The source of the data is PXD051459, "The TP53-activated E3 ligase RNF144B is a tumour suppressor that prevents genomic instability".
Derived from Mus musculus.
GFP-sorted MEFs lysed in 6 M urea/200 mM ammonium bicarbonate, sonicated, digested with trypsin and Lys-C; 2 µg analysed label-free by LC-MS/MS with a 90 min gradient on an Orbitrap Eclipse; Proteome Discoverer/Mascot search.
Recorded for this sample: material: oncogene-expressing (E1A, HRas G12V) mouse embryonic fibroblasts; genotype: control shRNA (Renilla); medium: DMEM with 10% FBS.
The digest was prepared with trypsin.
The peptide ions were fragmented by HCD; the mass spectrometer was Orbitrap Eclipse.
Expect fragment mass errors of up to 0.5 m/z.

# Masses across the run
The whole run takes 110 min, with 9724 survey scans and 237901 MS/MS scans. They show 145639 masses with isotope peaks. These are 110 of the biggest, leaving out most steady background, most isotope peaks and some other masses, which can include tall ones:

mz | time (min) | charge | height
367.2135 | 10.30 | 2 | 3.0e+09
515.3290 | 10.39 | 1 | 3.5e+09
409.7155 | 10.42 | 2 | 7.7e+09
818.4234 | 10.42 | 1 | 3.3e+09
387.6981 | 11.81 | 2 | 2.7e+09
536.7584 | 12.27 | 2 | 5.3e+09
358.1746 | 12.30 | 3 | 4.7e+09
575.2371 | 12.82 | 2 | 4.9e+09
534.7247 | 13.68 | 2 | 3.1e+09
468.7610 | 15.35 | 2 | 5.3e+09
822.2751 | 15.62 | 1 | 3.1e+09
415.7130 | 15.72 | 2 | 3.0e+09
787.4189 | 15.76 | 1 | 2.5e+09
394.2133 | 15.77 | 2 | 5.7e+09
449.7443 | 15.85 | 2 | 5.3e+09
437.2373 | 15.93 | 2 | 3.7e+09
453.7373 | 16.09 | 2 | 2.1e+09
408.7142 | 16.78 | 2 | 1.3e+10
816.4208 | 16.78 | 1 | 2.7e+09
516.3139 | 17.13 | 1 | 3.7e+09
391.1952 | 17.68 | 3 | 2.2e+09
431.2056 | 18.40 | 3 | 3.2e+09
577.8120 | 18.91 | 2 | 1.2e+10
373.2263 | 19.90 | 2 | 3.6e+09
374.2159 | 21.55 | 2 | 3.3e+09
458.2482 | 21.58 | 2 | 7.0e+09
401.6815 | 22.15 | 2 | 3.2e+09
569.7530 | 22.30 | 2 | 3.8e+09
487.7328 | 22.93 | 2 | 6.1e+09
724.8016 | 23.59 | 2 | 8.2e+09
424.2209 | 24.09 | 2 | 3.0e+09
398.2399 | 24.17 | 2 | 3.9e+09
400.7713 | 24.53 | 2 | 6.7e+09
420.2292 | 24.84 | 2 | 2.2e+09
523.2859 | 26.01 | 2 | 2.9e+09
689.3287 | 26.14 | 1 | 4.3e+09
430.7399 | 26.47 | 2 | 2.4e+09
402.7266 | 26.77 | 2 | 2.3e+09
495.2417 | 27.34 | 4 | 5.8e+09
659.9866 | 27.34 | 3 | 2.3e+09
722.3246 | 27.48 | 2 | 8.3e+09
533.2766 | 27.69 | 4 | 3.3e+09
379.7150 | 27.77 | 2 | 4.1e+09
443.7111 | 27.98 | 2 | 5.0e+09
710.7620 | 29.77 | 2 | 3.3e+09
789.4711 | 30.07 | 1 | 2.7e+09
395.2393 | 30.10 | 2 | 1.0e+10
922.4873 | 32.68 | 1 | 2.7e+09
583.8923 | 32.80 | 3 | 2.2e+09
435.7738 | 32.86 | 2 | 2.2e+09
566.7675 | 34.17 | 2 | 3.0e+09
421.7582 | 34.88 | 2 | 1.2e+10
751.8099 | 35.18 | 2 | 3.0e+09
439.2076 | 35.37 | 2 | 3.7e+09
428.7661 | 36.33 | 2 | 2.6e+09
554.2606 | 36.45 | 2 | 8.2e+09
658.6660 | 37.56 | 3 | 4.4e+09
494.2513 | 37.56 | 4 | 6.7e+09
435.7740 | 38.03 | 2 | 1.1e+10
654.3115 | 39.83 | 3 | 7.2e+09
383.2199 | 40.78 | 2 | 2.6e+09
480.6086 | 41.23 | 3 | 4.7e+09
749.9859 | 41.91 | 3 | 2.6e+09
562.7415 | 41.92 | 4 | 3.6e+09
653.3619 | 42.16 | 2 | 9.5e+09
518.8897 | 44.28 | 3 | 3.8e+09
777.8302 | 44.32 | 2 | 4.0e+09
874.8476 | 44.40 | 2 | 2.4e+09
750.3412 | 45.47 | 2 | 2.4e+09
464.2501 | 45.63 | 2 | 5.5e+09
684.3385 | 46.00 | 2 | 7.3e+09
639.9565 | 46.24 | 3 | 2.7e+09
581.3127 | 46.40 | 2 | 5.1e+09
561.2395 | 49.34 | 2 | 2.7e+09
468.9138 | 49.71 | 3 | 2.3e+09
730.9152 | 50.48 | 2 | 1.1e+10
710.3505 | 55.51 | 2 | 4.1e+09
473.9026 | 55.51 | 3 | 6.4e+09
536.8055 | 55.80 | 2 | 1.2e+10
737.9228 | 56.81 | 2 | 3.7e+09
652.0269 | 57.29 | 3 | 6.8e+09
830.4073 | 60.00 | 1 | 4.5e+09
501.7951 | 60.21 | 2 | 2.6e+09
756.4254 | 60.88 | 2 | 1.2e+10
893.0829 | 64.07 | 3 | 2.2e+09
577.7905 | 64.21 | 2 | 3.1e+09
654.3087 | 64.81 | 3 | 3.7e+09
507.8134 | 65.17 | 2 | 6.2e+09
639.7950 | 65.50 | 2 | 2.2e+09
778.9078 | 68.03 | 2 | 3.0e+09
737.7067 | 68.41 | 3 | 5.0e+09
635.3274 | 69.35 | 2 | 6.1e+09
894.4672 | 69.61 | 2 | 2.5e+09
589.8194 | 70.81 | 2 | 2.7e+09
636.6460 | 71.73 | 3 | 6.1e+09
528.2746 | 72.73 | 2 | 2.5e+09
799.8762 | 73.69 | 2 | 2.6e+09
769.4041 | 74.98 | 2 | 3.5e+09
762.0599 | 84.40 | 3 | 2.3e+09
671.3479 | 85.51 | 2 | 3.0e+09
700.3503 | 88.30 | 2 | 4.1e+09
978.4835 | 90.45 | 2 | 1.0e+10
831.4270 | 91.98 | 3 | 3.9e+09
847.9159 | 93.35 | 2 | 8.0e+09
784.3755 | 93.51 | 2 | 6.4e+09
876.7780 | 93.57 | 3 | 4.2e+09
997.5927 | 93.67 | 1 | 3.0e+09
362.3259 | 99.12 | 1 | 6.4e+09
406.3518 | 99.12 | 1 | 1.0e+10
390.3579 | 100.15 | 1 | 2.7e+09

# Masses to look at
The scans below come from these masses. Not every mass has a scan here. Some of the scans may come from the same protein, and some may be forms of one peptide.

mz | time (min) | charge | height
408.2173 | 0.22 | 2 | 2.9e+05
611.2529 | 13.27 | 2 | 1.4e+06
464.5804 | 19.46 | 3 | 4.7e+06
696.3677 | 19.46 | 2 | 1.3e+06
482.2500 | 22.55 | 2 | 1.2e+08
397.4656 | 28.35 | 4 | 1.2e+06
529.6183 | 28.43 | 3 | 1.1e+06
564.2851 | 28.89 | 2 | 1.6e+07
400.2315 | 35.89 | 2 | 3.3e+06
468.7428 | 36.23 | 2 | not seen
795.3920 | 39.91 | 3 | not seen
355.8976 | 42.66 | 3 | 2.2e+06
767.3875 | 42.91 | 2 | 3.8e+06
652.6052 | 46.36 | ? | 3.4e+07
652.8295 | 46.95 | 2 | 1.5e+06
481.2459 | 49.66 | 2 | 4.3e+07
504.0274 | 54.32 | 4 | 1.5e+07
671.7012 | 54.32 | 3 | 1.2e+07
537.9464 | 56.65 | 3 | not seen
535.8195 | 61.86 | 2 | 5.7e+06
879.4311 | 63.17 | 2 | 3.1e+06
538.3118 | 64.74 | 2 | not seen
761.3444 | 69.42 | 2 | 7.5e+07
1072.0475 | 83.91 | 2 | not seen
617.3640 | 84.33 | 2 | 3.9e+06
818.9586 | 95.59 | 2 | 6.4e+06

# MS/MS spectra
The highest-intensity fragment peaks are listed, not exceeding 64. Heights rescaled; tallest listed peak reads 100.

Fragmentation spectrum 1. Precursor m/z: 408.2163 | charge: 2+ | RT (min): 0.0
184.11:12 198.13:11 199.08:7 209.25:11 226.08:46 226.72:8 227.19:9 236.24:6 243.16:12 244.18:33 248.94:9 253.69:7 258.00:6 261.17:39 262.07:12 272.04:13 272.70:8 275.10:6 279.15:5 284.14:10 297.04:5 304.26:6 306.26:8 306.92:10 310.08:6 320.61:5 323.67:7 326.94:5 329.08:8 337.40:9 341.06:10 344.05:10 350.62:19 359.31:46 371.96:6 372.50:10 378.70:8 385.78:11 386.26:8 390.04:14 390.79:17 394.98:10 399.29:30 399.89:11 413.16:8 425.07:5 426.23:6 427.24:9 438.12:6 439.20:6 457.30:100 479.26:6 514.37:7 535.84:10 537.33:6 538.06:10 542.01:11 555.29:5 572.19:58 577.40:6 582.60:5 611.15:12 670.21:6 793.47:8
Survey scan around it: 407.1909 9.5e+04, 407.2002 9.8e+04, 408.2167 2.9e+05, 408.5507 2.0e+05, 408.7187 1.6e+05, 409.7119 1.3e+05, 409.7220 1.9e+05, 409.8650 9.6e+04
First choice: DKDPVNK (confidence 65%)
Source protein: Small ribosomal subunit protein eS25 (Rps25, P62852), if the peptide is right
Marked peaks: y(4) 457.30, y(5) 572.19, b(2)-H2O 226.08, b(3) 359.31, y(2) 261.17, b(2) 244.18, parent-H2O^2 399.29, y(2)-H2O 243.16, b(4)-NH3 439.20, b(5)-H2O 537.33

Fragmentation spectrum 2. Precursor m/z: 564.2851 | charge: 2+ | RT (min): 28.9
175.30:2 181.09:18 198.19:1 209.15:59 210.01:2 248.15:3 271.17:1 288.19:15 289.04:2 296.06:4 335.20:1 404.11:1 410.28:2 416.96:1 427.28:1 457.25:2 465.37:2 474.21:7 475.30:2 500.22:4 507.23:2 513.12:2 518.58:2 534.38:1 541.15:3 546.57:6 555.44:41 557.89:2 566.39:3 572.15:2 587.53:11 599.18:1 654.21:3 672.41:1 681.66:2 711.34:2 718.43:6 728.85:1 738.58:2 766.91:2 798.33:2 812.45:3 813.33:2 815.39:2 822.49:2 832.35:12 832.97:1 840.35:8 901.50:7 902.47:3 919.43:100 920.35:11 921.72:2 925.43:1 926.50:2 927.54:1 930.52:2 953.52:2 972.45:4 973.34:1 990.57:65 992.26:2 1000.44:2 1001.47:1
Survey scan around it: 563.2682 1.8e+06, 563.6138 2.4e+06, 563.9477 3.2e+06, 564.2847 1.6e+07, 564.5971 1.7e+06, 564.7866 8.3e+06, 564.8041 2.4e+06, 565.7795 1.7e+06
First choice: HASNMLGELR (confidence 99%)
Source protein: Vacuolar protein sorting-associated protein 35 (Vps35, Q9EQH3)
Marked peaks: y(8) 919.43, y(9) 990.57, b(2) 209.15, parent-H2O^2 555.44, a(2) 181.09, y(2) 288.19, y(7) 832.35, y(8) isotope 920.35, y(5) 587.53, b(8) 840.35, y(8)-H2O 901.50, y(4) 474.21, y(6) 718.43, b(3) 296.06, y(9)-H2O 972.45, a(8) 812.45, b(6) 654.21, b(5) 541.15, b(9) 953.52, b(4) 410.28, y(7)-NH3 815.39, y(4) isotope 475.30, y(9)-H2O isotope 973.34

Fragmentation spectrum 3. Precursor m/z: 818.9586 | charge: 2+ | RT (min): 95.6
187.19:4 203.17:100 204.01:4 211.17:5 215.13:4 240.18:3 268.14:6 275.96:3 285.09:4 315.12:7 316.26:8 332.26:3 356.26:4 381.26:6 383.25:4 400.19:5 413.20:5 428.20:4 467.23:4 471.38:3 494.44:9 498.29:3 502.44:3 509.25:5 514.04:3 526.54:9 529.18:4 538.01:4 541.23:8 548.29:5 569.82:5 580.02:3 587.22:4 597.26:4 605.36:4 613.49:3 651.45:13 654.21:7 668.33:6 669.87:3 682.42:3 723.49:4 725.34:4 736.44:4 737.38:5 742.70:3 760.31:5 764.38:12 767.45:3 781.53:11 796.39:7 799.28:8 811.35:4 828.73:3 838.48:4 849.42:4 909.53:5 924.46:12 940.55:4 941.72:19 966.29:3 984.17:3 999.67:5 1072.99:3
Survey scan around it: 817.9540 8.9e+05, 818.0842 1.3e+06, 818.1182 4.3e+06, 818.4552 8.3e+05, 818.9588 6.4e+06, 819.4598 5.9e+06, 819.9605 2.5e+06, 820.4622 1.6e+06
First choice: LGNAGIAALC(cam)PGLLLPS (confidence 99%)
Source protein: Ribonuclease inhibitor (Rnh1, Q91VI7)
Marked peaks: y(2) 203.17, b(10) 941.72, b(8)-NH3 651.45, b(9)-NH3 764.38, b(10)-NH3 924.46, b(9) 781.53, b(6) 526.54, y(3) 316.26, b(8) 668.33, b(3)-NH3 268.14, b(6)-NH3 509.25, b(5) 413.20, b(7) 597.26, b(4) 356.26, b(3) 285.09, y(8)-H2O 838.48, a(6) 498.29

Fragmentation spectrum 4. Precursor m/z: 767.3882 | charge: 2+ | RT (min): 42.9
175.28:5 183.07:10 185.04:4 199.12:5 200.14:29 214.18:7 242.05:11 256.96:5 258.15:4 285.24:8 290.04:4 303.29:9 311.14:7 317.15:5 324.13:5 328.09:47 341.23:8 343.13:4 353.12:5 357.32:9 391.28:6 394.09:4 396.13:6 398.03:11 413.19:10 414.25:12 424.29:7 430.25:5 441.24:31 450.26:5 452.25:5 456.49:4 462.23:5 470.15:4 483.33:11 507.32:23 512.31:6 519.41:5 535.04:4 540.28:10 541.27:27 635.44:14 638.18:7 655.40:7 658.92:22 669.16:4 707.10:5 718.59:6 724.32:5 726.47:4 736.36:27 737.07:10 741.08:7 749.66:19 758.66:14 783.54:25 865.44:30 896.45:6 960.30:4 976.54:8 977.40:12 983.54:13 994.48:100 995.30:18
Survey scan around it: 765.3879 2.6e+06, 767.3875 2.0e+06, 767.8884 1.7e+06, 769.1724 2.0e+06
First choice: AQQLVEETQGFQR (confidence 99%)
Source protein: Plectin (Plec, Q9QXS1)
Marked peaks: y(8) 994.48, b(3) 328.09, b(4) 441.24, y(7) 865.44, b(2) 200.14, y(6) 736.36, y(4) 507.32, y(11)-H2O^2 658.92, y(8) isotope 995.30, parent-H2O^2 758.66, y(5) 635.44, y(8)-NH3 977.40, b(5) 540.28, a(4) 413.19, b(2)-NH3 183.07, y(2) 303.29, y(8)-H2O 976.54, y(2)-H2O 285.24, b(3)-NH3 311.14, a(5) 512.31, y(3) 450.26, y(1) 175.28

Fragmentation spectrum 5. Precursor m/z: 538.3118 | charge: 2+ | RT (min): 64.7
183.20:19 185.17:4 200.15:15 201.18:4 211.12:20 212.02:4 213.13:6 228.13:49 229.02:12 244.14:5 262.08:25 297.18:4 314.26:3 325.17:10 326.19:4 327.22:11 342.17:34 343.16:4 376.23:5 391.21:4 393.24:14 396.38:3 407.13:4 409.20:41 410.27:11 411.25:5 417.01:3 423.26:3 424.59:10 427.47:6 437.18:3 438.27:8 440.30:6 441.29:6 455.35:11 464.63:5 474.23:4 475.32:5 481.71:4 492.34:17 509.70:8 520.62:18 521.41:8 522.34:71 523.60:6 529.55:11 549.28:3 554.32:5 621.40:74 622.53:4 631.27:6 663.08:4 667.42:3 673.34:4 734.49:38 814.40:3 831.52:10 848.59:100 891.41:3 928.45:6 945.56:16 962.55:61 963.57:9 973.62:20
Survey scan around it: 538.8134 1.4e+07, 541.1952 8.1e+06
First choice: LNNLVLFDK (confidence 99%)
Source protein: Small ribosomal subunit protein eS25 (Rps25, P62852)
Marked peaks: y(7) 848.59, y(5) 621.40, y(4) 522.34, y(8) 962.55, b(2) 228.13, y(3) 409.20, y(6) 734.49, b(3) 342.17, y(2) 262.08, b(2)-NH3 211.12, y(8)-NH3 945.56, a(2) 200.15, y(3) isotope 410.27, parent-H2O^2 529.55, b(4) 455.35, b(3)-NH3 325.17, y(7)-NH3 831.52, y(8) isotope 963.57, b(4)-NH3 438.27, b(5) 554.32, y(2)-H2O 244.14, y(5) isotope 622.53, y(3)-H2O 391.21, b(6) 667.42, a(3) 314.26, b(7) 814.40

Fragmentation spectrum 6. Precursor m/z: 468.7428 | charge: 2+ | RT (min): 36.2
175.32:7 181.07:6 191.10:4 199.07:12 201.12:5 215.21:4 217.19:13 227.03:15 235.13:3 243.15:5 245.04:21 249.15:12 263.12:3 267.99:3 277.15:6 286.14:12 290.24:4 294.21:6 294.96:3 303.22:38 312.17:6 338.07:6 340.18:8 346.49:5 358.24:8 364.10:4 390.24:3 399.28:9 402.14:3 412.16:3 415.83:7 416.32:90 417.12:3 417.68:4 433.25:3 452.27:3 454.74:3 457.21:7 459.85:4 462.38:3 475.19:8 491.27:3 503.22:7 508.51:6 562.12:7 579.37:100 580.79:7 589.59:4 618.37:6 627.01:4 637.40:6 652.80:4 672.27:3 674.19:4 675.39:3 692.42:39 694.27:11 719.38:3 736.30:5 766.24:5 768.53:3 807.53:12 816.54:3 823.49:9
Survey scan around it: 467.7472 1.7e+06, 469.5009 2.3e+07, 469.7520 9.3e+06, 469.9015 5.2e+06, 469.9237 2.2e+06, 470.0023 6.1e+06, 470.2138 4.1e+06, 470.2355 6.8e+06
First choice: EDLYLQR (confidence 99%)
Source protein: Structural maintenance of chromosomes protein 4 (Smc4, Q8CG47)
Marked peaks: y(4) 579.37, y(3) 416.32, y(5) 692.42, y(2) 303.22, b(2) 245.04, b(2)-H2O 227.03, a(2) 217.19, y(2)-NH3 286.14, y(6) 807.53, y(3)-NH3 399.28, b(3)-H2O 340.18, b(3) 358.24, b(4)-H2O 503.22, y(3) isotope 417.12

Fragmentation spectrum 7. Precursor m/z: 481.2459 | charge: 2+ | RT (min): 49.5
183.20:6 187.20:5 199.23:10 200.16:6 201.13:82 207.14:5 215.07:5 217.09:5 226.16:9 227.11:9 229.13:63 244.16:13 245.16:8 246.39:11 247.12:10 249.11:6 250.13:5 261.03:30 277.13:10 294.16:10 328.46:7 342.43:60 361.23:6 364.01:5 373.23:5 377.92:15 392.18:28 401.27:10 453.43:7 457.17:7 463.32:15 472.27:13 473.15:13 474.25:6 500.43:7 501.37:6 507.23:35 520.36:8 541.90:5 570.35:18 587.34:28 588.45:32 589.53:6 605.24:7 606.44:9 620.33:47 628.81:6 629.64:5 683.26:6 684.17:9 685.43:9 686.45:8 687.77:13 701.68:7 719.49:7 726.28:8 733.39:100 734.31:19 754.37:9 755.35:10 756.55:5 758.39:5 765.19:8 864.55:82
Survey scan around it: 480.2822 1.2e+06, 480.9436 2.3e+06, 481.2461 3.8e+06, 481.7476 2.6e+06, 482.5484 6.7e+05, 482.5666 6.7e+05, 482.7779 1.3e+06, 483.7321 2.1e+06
First choice: PMLIDMNK (confidence 99%)
Source protein: Plectin (Plec, Q9QXS1)
Marked peaks: y(6) 733.39, a(2) 201.13, y(7) 864.55, b(2) 229.13, y(5) 620.33, y(4) 507.23, y(2) 261.03, y(3) 392.18, y(6) isotope 734.31, b(5) 570.35, parent-H2O^2 472.27, y(2)-NH3 244.16, b(6)-H2O 683.26

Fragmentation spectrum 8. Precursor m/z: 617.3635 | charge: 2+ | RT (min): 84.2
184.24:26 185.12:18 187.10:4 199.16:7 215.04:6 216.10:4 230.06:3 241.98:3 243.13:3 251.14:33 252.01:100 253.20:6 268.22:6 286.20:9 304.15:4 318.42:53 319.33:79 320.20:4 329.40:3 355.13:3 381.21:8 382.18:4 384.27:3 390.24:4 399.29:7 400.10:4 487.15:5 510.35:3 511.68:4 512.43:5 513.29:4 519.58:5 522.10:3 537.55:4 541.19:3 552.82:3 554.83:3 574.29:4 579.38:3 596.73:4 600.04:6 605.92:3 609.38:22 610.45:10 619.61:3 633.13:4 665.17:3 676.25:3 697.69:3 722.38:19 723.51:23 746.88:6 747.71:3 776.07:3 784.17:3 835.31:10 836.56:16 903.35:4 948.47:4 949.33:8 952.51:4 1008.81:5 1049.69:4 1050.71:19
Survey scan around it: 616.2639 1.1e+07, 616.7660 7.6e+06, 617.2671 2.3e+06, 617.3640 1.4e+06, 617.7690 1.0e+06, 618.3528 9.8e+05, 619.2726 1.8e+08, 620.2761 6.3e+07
First choice: AITLIIGTFER (confidence 90%)
Source protein: Vacuolar protein sorting-associated protein 35 (Vps35, Q9EQH3)
Marked peaks: y(5) 609.38, y(6) 722.38, b(2) 185.12, y(5) isotope 610.45, y(7) 835.31, b(3) 286.20, b(4)-H2O 381.21, b(4) 399.29, b(3)-H2O 268.22, b(5) 512.43, y(9) 1049.69, y(8) 948.47, y(2) 304.15

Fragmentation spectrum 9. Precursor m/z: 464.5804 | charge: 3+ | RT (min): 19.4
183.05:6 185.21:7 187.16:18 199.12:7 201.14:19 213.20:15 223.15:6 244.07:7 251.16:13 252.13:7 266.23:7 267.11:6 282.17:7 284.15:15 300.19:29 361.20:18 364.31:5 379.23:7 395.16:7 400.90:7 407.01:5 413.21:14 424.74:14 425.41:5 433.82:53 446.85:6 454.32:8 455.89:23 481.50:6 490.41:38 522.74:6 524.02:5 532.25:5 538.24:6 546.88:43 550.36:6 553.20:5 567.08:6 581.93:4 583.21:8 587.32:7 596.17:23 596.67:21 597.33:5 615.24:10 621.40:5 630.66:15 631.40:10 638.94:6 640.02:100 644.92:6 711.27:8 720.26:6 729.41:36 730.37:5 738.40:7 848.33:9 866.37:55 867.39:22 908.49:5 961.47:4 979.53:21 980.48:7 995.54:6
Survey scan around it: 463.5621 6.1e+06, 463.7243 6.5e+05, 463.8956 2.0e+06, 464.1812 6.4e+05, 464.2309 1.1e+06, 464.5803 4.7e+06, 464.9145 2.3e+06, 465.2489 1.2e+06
First choice: LSVLIHNSDEHK (confidence 99%)
Source protein: Structural maintenance of chromosomes protein 4 (Smc4, Q8CG47)
Marked peaks: y(11)^2 640.02, y(7) 866.37, y(7)^2 433.82, y(9)^2 546.88, y(8)^2 or b(9)^2 490.41, y(6) 729.41, b(3) 300.19, y(10)^2 596.17, y(7) isotope 867.39, b(9) or y(8) 979.53, b(2) 201.14, y(2) 284.15, y(3) 413.21, y(5) 615.24, y(7)-H2O 848.33, y(6)-H2O 711.27, b(3)-H2O 282.17, y(6) isotope 730.37

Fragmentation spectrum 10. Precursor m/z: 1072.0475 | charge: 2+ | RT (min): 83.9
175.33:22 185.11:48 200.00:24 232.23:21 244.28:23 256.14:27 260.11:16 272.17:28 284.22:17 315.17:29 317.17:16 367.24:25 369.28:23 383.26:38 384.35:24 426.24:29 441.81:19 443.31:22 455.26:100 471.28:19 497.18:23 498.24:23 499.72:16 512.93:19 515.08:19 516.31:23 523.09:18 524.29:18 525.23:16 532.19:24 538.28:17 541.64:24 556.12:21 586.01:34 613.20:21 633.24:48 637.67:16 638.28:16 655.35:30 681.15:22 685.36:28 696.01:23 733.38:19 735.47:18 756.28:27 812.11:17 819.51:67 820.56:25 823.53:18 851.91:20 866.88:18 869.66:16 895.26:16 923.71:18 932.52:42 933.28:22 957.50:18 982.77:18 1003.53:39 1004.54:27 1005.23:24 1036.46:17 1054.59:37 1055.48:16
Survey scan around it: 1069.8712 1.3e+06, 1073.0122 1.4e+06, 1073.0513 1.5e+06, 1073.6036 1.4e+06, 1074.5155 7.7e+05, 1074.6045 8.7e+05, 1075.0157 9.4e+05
First choice: ALAQDGVINEEALSVTELDR (confidence 99%)
Source protein: Programmed cell death 6-interacting protein (Pdcd6ip, Q9WU78)
Marked peaks: y(7) 819.51, b(2) 185.11, y(5) 633.24, y(8) 932.52, y(9) 1003.53, b(7) 655.35, y(2)-H2O 272.17, y(9) isotope 1004.54, b(3) 256.14, y(7) isotope 820.56, b(4)-NH3 367.24, y(4) 532.19, b(6) 556.12, a(5) 471.28, b(6)-H2O 538.28, b(7)-NH3 638.28

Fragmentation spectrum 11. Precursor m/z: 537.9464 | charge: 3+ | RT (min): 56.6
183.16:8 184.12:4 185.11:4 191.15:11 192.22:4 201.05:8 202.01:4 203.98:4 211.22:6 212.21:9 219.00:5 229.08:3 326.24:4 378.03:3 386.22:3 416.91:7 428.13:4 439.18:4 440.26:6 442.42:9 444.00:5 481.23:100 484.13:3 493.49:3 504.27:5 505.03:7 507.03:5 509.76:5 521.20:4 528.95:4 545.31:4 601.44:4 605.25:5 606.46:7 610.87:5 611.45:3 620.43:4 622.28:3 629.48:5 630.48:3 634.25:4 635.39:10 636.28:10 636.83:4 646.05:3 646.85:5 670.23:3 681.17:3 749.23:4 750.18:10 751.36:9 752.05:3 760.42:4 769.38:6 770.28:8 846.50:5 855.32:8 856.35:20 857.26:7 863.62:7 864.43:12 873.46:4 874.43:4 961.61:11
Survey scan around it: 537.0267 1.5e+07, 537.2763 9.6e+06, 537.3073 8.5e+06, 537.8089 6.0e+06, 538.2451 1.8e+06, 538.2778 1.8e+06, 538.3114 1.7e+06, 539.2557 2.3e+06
First choice: GEPGVPGGPGPVGPPGQR (confidence 90%)
Source protein: Collagen alpha-5(VI) chain (Col6a5, A6H584)
Marked peaks: y(10)^2 481.23, y(9) 864.43, y(10) 961.61, y(14)^2 636.28, y(6) 611.45

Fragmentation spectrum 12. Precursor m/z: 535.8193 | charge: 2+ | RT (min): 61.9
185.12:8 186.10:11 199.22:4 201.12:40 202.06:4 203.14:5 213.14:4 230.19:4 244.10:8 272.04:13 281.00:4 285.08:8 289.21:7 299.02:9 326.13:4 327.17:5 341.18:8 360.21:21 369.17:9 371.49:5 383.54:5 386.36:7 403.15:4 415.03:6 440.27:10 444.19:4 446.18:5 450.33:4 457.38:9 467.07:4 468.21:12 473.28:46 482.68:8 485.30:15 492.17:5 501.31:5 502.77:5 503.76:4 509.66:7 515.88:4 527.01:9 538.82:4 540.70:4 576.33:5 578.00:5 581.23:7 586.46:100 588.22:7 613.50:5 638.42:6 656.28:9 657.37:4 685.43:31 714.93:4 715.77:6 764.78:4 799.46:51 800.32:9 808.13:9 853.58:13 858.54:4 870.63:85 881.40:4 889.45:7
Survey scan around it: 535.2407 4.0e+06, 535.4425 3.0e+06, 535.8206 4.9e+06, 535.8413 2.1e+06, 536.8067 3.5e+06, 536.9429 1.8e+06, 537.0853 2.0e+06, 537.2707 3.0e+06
First choice: SLANVLLANR (confidence 99%)
Source protein: Ribonuclease inhibitor (Rnh1, Q91VI7)
Marked peaks: y(5) 586.46, y(8) 870.63, y(7) 799.46, y(4) 473.28, b(2) 201.12, y(6) 685.43, y(3) 360.21, b(5) 485.30, b(3) or y(2)-NH3 272.04, y(8)-NH3 853.58, b(5)-NH3 468.21, parent-H2O^2 527.01, y(7) isotope 800.32, b(4)-NH3 369.17, a(3) 244.10, y(2) 289.21, b(6)-NH3 581.23

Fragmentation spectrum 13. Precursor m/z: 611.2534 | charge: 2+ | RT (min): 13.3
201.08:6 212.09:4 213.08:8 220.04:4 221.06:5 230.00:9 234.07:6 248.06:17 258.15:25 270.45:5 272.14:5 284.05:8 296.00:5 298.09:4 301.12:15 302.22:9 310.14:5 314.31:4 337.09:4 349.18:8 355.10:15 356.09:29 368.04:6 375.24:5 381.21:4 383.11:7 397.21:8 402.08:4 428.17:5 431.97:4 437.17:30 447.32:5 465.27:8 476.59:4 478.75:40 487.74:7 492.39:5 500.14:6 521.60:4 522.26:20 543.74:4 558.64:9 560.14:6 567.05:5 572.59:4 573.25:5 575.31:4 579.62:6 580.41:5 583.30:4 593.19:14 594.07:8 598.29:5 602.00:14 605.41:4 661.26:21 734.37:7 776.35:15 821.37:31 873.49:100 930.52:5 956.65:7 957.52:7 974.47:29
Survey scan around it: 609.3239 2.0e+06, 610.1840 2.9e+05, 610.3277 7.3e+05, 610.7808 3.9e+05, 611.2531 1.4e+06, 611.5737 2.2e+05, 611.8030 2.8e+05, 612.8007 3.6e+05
First choice: SC(cam)TPDTQC(cam)PR (confidence 99%)
Source protein: (E3-independent) E2 ubiquitin-conjugating enzyme UBE2O (Ube2o, Q6ZPJ3)
Marked peaks: y(7) 873.49, y(8)-H2O^2 478.75, y(7)^2 437.17, y(8) 974.47, y(5) 661.26, b(2) 248.06, y(6) 776.35, b(2)-H2O 230.00, b(3) 349.18, y(8)^2 487.74, y(2) 272.14, b(4)-H2O 428.17, a(2) 220.04

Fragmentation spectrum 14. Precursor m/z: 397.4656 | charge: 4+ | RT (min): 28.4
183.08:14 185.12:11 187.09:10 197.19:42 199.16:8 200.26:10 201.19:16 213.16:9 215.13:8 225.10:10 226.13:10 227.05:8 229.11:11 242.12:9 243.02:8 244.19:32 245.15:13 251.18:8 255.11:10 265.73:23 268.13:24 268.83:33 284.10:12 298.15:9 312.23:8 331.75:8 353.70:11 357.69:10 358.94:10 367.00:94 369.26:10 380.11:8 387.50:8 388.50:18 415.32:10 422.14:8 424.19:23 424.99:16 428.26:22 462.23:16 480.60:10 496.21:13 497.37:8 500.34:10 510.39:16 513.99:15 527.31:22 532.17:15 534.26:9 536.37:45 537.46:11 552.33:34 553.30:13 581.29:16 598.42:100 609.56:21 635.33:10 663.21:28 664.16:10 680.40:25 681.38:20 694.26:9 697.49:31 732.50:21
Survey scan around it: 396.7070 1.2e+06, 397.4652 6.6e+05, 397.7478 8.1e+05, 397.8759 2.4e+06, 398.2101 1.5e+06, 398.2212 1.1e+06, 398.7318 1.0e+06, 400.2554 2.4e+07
First choice: QVATGGIIDPVHSHR (confidence 99%)
Source protein: Plectin (Plec, Q9QXS1)
Marked peaks: y(6)^2 367.00, y(4) 536.37, y(4)^2 268.83, y(13)^2 680.40, y(7)^2 424.19, b(9)^2 428.26, y(6) 732.50, b(6)-H2O 496.21, y(5) 635.33, y(2) 312.23

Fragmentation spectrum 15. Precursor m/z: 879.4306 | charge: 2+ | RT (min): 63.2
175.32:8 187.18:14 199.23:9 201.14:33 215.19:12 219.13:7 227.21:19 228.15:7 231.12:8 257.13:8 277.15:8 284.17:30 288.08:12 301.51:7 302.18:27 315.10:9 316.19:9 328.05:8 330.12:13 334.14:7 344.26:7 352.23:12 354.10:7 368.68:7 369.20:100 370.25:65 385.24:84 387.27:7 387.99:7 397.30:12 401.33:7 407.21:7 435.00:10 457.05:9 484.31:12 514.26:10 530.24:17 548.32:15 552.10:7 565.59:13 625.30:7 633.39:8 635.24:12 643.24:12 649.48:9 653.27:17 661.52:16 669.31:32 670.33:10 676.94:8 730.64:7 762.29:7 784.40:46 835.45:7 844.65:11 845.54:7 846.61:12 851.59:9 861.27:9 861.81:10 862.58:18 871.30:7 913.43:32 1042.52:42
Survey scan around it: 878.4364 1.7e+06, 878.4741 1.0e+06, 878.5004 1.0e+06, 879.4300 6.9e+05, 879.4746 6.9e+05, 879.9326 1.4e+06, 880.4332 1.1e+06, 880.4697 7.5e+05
First choice: SLTLDGEEEN(deam)GQVPLR (confidence 95%)
Source protein: Eukaryotic translation initiation factor 2D (Eif2d, Q61211)
Marked peaks: y(3) 385.24, y(7) 784.40, y(9) 1042.52, b(2) 201.14, y(8) 913.43, y(6) 669.31, b(3)-H2O 284.17, b(3) 302.18, b(5) 530.24, y(4) 484.31, y(2) 288.08, b(4)-H2O 397.30, y(6) isotope 670.33, a(4) 387.27

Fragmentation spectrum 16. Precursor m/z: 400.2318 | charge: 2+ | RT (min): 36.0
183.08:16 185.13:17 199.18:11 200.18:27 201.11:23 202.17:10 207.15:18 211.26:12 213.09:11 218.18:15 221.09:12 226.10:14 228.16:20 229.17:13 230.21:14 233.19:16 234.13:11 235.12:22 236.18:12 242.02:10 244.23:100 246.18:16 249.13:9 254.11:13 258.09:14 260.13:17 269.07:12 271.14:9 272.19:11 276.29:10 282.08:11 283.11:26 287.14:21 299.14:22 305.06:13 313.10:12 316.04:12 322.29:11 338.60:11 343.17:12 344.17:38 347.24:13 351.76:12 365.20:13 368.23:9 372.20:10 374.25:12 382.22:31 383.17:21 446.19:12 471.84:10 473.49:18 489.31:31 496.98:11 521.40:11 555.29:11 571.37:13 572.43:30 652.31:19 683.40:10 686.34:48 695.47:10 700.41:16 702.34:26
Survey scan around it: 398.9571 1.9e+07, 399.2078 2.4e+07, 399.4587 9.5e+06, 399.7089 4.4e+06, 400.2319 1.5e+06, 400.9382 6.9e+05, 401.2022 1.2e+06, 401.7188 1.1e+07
First choice: IDDLVPK (confidence 60%)
Source protein: Alpha-1,3/1,6-mannosyltransferase ALG2 (Alg2, Q9DBE8), if the peptide is right
Marked peaks: y(2) 244.23, y(6) 686.34, b(3) 344.17, y(5) 571.37, y(3) 343.17

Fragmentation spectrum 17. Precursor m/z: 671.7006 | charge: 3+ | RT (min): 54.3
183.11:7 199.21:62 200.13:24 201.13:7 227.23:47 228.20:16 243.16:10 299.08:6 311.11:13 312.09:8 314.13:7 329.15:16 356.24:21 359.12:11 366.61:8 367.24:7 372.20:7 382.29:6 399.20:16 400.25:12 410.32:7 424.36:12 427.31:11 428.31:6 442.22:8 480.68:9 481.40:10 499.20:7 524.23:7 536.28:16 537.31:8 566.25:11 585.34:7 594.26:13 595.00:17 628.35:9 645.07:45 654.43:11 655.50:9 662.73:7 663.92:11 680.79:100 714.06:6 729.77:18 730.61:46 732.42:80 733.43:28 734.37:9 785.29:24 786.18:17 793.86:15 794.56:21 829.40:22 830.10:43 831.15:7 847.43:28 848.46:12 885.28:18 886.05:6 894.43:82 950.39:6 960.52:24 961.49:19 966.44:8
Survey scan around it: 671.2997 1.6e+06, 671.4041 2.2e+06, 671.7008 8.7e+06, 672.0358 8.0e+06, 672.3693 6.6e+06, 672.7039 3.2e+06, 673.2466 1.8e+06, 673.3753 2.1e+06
First choice: LLEAQVATGGIIDPVHSHR (confidence 99%)
Source protein: Plectin (Plec, Q9QXS1)
Marked peaks: y(13)^2 or b(14)-H2O^2 680.79, y(17)^2 894.43, y(6) 732.42, a(2) 199.21, b(2) 227.23, y(12)^2 645.07, y(7) 847.43, y(6) isotope 733.43, y(8) 960.52, y(7)-H2O or y(16)^2 829.40, b(3) 356.24, y(3) 399.20, y(4) 536.28, y(15)^2 793.86, y(11)^2 594.26, y(7) isotope 848.46, y(7)^2 or y(12)-H2O^3 424.36, b(6) 654.43, b(4) 427.31, b(9)^2 442.22, y(11)-H2O^2 585.34, y(3)-NH3 382.29, y(18)^2 950.39

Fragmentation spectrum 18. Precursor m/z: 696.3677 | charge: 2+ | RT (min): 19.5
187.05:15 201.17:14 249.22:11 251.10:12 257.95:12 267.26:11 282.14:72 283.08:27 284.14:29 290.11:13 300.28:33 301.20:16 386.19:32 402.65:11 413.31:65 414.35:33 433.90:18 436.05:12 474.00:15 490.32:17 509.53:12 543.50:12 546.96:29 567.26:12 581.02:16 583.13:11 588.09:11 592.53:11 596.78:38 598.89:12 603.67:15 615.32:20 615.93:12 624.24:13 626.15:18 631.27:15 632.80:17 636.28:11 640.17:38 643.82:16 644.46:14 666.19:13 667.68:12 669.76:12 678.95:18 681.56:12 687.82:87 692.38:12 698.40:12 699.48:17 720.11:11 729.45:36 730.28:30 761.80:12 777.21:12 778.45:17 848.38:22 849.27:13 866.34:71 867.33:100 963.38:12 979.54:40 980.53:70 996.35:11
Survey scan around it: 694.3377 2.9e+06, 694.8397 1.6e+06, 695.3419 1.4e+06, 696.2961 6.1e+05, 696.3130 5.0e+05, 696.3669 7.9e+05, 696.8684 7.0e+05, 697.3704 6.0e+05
The same neutral mass as scan 9, in a different charge state and at about the same time. The peaks in common include that scan's b(3), y(2), y(5), y(6), y(7), y(7)^2, y(9)^2 and y(11)^2.
First choice: LSVLIHNSDEHK (confidence 99%)
Source protein: Structural maintenance of chromosomes protein 4 (Smc4, Q8CG47)
Marked peaks: parent-H2O^2 687.82, b(3)-H2O 282.14, y(7) 866.34, b(4) or y(3) 413.31, y(8) 979.54, y(10)^2 596.78, y(11)^2 640.17, y(6) 729.45, b(3) 300.28, y(2) 284.14, y(9)^2 546.96, y(7)-H2O 848.38, y(5) 615.32, y(7)^2 433.90, y(8)^2 or b(9)^2 490.32, b(2) 201.17, y(7)-H2O isotope 849.27

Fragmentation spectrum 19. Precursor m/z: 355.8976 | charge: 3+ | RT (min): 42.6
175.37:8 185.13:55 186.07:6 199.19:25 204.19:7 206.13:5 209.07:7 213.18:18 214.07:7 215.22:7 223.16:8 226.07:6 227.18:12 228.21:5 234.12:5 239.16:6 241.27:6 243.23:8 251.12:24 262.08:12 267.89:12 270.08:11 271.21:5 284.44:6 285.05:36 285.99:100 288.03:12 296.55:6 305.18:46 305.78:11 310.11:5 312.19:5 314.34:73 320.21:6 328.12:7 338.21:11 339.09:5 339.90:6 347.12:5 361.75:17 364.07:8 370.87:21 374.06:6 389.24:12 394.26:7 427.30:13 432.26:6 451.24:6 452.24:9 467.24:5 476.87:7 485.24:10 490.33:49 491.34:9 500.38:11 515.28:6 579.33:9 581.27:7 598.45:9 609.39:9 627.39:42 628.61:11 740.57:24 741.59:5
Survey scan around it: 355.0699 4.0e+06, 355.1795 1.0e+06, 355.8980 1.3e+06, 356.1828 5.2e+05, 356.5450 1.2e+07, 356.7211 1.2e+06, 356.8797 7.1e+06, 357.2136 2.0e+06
First choice: LVLLHTTIR (confidence 99%)
Source protein: Maestro heat-like repeat-containing protein family member 1 (Mroh1, E0CZ22)
Marked peaks: y(5)^2 314.34, a(2) 185.13, y(4) 490.33, y(5)-H2O^2 305.18, y(5) 627.39, y(6) 740.57, y(6)^2 370.87, b(2) 213.18, y(6)-H2O^2 361.75, y(7)^2 427.30, y(3) 389.24, y(4) isotope 491.34, y(5)-H2O 609.39, y(8)^2 476.87, y(6) isotope 741.59

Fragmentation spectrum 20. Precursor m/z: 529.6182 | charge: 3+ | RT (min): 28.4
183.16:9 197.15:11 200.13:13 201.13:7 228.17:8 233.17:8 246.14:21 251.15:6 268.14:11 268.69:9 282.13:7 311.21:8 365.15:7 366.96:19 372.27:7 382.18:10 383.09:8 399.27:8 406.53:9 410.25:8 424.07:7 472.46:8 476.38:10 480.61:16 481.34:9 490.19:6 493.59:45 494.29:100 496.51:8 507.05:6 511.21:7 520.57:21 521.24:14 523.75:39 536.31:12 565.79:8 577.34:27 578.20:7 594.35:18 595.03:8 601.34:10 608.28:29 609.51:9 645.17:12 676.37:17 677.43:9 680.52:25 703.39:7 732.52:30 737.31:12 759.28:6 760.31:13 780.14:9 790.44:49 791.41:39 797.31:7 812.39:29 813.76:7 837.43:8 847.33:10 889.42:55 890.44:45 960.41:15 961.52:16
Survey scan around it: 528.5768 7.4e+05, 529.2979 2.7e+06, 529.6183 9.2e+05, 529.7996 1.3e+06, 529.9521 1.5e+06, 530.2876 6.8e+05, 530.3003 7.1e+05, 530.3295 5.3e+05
Same neutral mass as scan 14, at another charge and at about the same time. The peaks in common include that scan's y(4), y(4)^2, y(6), y(6)^2, y(7)^2 and y(13)^2.
First choice: QVATGGIIDPVHSHR (confidence 99%)
Source protein: Plectin (Plec, Q9QXS1)
Marked peaks: parent-H2O^3 523.75, y(6) 732.52, y(13)^2 680.52, y(6)^2 366.96, y(11)^2 594.35, y(8)^2 480.61, y(8) 960.41, a(2) or y(3)^2 200.13, y(12)^2 645.17, y(4) 536.31, y(7) 847.33, b(4)-H2O or y(3)-NH3 382.18, y(4)^2 268.69, y(3) 399.27, b(9)-H2O 837.43, b(2) 228.17, y(10)^2 565.79, b(3)-NH3 282.13, y(7)^2 424.07

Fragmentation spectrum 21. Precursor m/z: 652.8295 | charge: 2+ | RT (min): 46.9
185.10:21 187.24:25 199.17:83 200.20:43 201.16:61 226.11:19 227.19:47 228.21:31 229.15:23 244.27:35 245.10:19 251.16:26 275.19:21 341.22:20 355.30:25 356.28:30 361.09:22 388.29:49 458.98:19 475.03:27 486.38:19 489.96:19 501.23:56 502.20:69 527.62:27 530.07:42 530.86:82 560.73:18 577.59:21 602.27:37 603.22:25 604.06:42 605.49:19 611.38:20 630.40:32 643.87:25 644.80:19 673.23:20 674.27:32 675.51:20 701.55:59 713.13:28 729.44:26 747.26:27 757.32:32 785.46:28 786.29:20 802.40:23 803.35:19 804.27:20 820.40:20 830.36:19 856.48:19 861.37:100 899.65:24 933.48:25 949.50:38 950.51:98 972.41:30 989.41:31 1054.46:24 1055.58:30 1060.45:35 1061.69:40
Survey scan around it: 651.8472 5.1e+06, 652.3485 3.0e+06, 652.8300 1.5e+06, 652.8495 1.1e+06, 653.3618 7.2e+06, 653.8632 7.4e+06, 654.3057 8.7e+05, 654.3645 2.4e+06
First choice: SLDQC(cam)AEILQK (confidence 99%)
Source protein: Zinc finger CCCH-type with G patch domain-containing protein (Zgpat, Q8VDM1)
Marked peaks: y(7) 861.37, b(2) 201.16, y(6) 701.55, y(4) 501.23, y(3) 388.29, b(5) 604.06, y(5) 630.40, y(8) 989.41, parent-H2O^2 643.87, y(2) 275.19, b(7) 804.27

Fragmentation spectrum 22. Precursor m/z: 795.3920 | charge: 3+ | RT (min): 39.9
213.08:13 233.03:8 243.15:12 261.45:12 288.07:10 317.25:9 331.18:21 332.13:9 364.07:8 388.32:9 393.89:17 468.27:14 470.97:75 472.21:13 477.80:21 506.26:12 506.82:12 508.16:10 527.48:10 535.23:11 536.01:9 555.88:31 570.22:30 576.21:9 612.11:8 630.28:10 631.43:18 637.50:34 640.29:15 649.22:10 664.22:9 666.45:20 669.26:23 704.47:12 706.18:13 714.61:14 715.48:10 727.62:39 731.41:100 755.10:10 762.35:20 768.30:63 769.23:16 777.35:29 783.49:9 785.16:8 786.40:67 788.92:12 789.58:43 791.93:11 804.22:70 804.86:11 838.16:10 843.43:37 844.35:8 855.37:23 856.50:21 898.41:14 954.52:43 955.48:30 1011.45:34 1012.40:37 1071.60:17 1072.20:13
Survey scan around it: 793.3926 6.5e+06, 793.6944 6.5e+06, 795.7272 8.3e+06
First choice: RVQSC(cam)PDPAVYGVVQSGDHVGR at M+1 (confidence 99%)
Source protein: (E3-independent) E2 ubiquitin-conjugating enzyme UBE2O (Ube2o, Q6ZPJ3)
Marked peaks: b(8)^2 470.97, y(9) 954.52, b(7) 843.43, b(9) 1011.45, y(12)^2 or b(11)^2 637.50, y(11)^2 or b(10)^2 555.88, y(9) isotope 955.48, y(8) 855.37, y(3) 331.18, y(9)^2 477.80, b(5) 631.43, y(6) 640.29, y(4) 468.27, b(9)^2 506.26, y(10)^2 527.48, b(7) isotope 844.35

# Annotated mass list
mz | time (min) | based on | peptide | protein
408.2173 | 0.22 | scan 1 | DKDPVNK (uncertain) | Rps25, if the peptide is right
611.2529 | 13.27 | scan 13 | SC(cam)TPDTQC(cam)PR | Ube2o
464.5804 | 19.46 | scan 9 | LSVLIHNSDEHK | Smc4
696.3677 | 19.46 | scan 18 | LSVLIHNSDEHK | Smc4
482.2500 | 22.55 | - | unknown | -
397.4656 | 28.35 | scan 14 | QVATGGIIDPVHSHR | Plec
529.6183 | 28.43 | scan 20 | QVATGGIIDPVHSHR | Plec
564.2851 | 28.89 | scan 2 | HASNMLGELR | Vps35
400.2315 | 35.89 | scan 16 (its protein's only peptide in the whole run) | IDDLVPK (uncertain) | Alg2, if the peptide is right (rests on one peptide)
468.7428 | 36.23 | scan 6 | EDLYLQR | Smc4
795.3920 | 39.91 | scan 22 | RVQSC(cam)PDPAVYGVVQSGDHVGR at M+1 | Ube2o
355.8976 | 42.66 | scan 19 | LVLLHTTIR | Mroh1
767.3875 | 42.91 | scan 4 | AQQLVEETQGFQR | Plec
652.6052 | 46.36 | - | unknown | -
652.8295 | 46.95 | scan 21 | SLDQC(cam)AEILQK | Zgpat
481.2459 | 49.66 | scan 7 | PMLIDMNK | Plec
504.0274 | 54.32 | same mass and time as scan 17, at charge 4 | LLEAQVATGGIIDPVHSHR | Plec
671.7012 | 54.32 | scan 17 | LLEAQVATGGIIDPVHSHR | Plec
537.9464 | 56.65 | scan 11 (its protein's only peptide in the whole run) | GEPGVPGGPGPVGPPGQR | Col6a5 (rests on one peptide)
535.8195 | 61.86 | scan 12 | SLANVLLANR | Rnh1
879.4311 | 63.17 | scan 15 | SLTLDGEEEN(deam)GQVPLR | Eif2d
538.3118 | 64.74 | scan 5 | LNNLVLFDK | Rps25
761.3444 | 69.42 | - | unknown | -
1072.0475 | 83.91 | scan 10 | ALAQDGVINEEALSVTELDR | Pdcd6ip
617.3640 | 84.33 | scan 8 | AITLIIGTFER | Vps35
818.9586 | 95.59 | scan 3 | LGNAGIAALC(cam)PGLLLPS | Rnh1

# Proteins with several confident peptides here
- Scans 2 and 8: 2 peptides of Vacuolar protein sorting-associated protein 35 (Vps35, Q9EQH3). These scans cover residues 45-54 and 627-637 of its 796 residues.
- Scans 3 and 12: 2 peptides of Ribonuclease inhibitor (Rnh1, Q91VI7). These scans cover residues 234-250 and 384-393 of its 456 residues.
- Scans 4, 7, 14, 17 and 20: 4 peptides of Plectin (Plec, Q9QXS1). These scans cover residues 350-357, 2499-2511 and 3608-3626 of its 4691 residues.
- Scans 6, 9 and 18: 2 peptides of Structural maintenance of chromosomes protein 4 (Smc4, Q8CG47). These scans cover residues 140-151 and 1098-1104 of its 1286 residues.
- Scans 13 and 22: 2 peptides of (E3-independent) E2 ubiquitin-conjugating enzyme UBE2O (Ube2o, Q6ZPJ3). These scans cover residues 394-403 and 589-610 of its 1288 residues.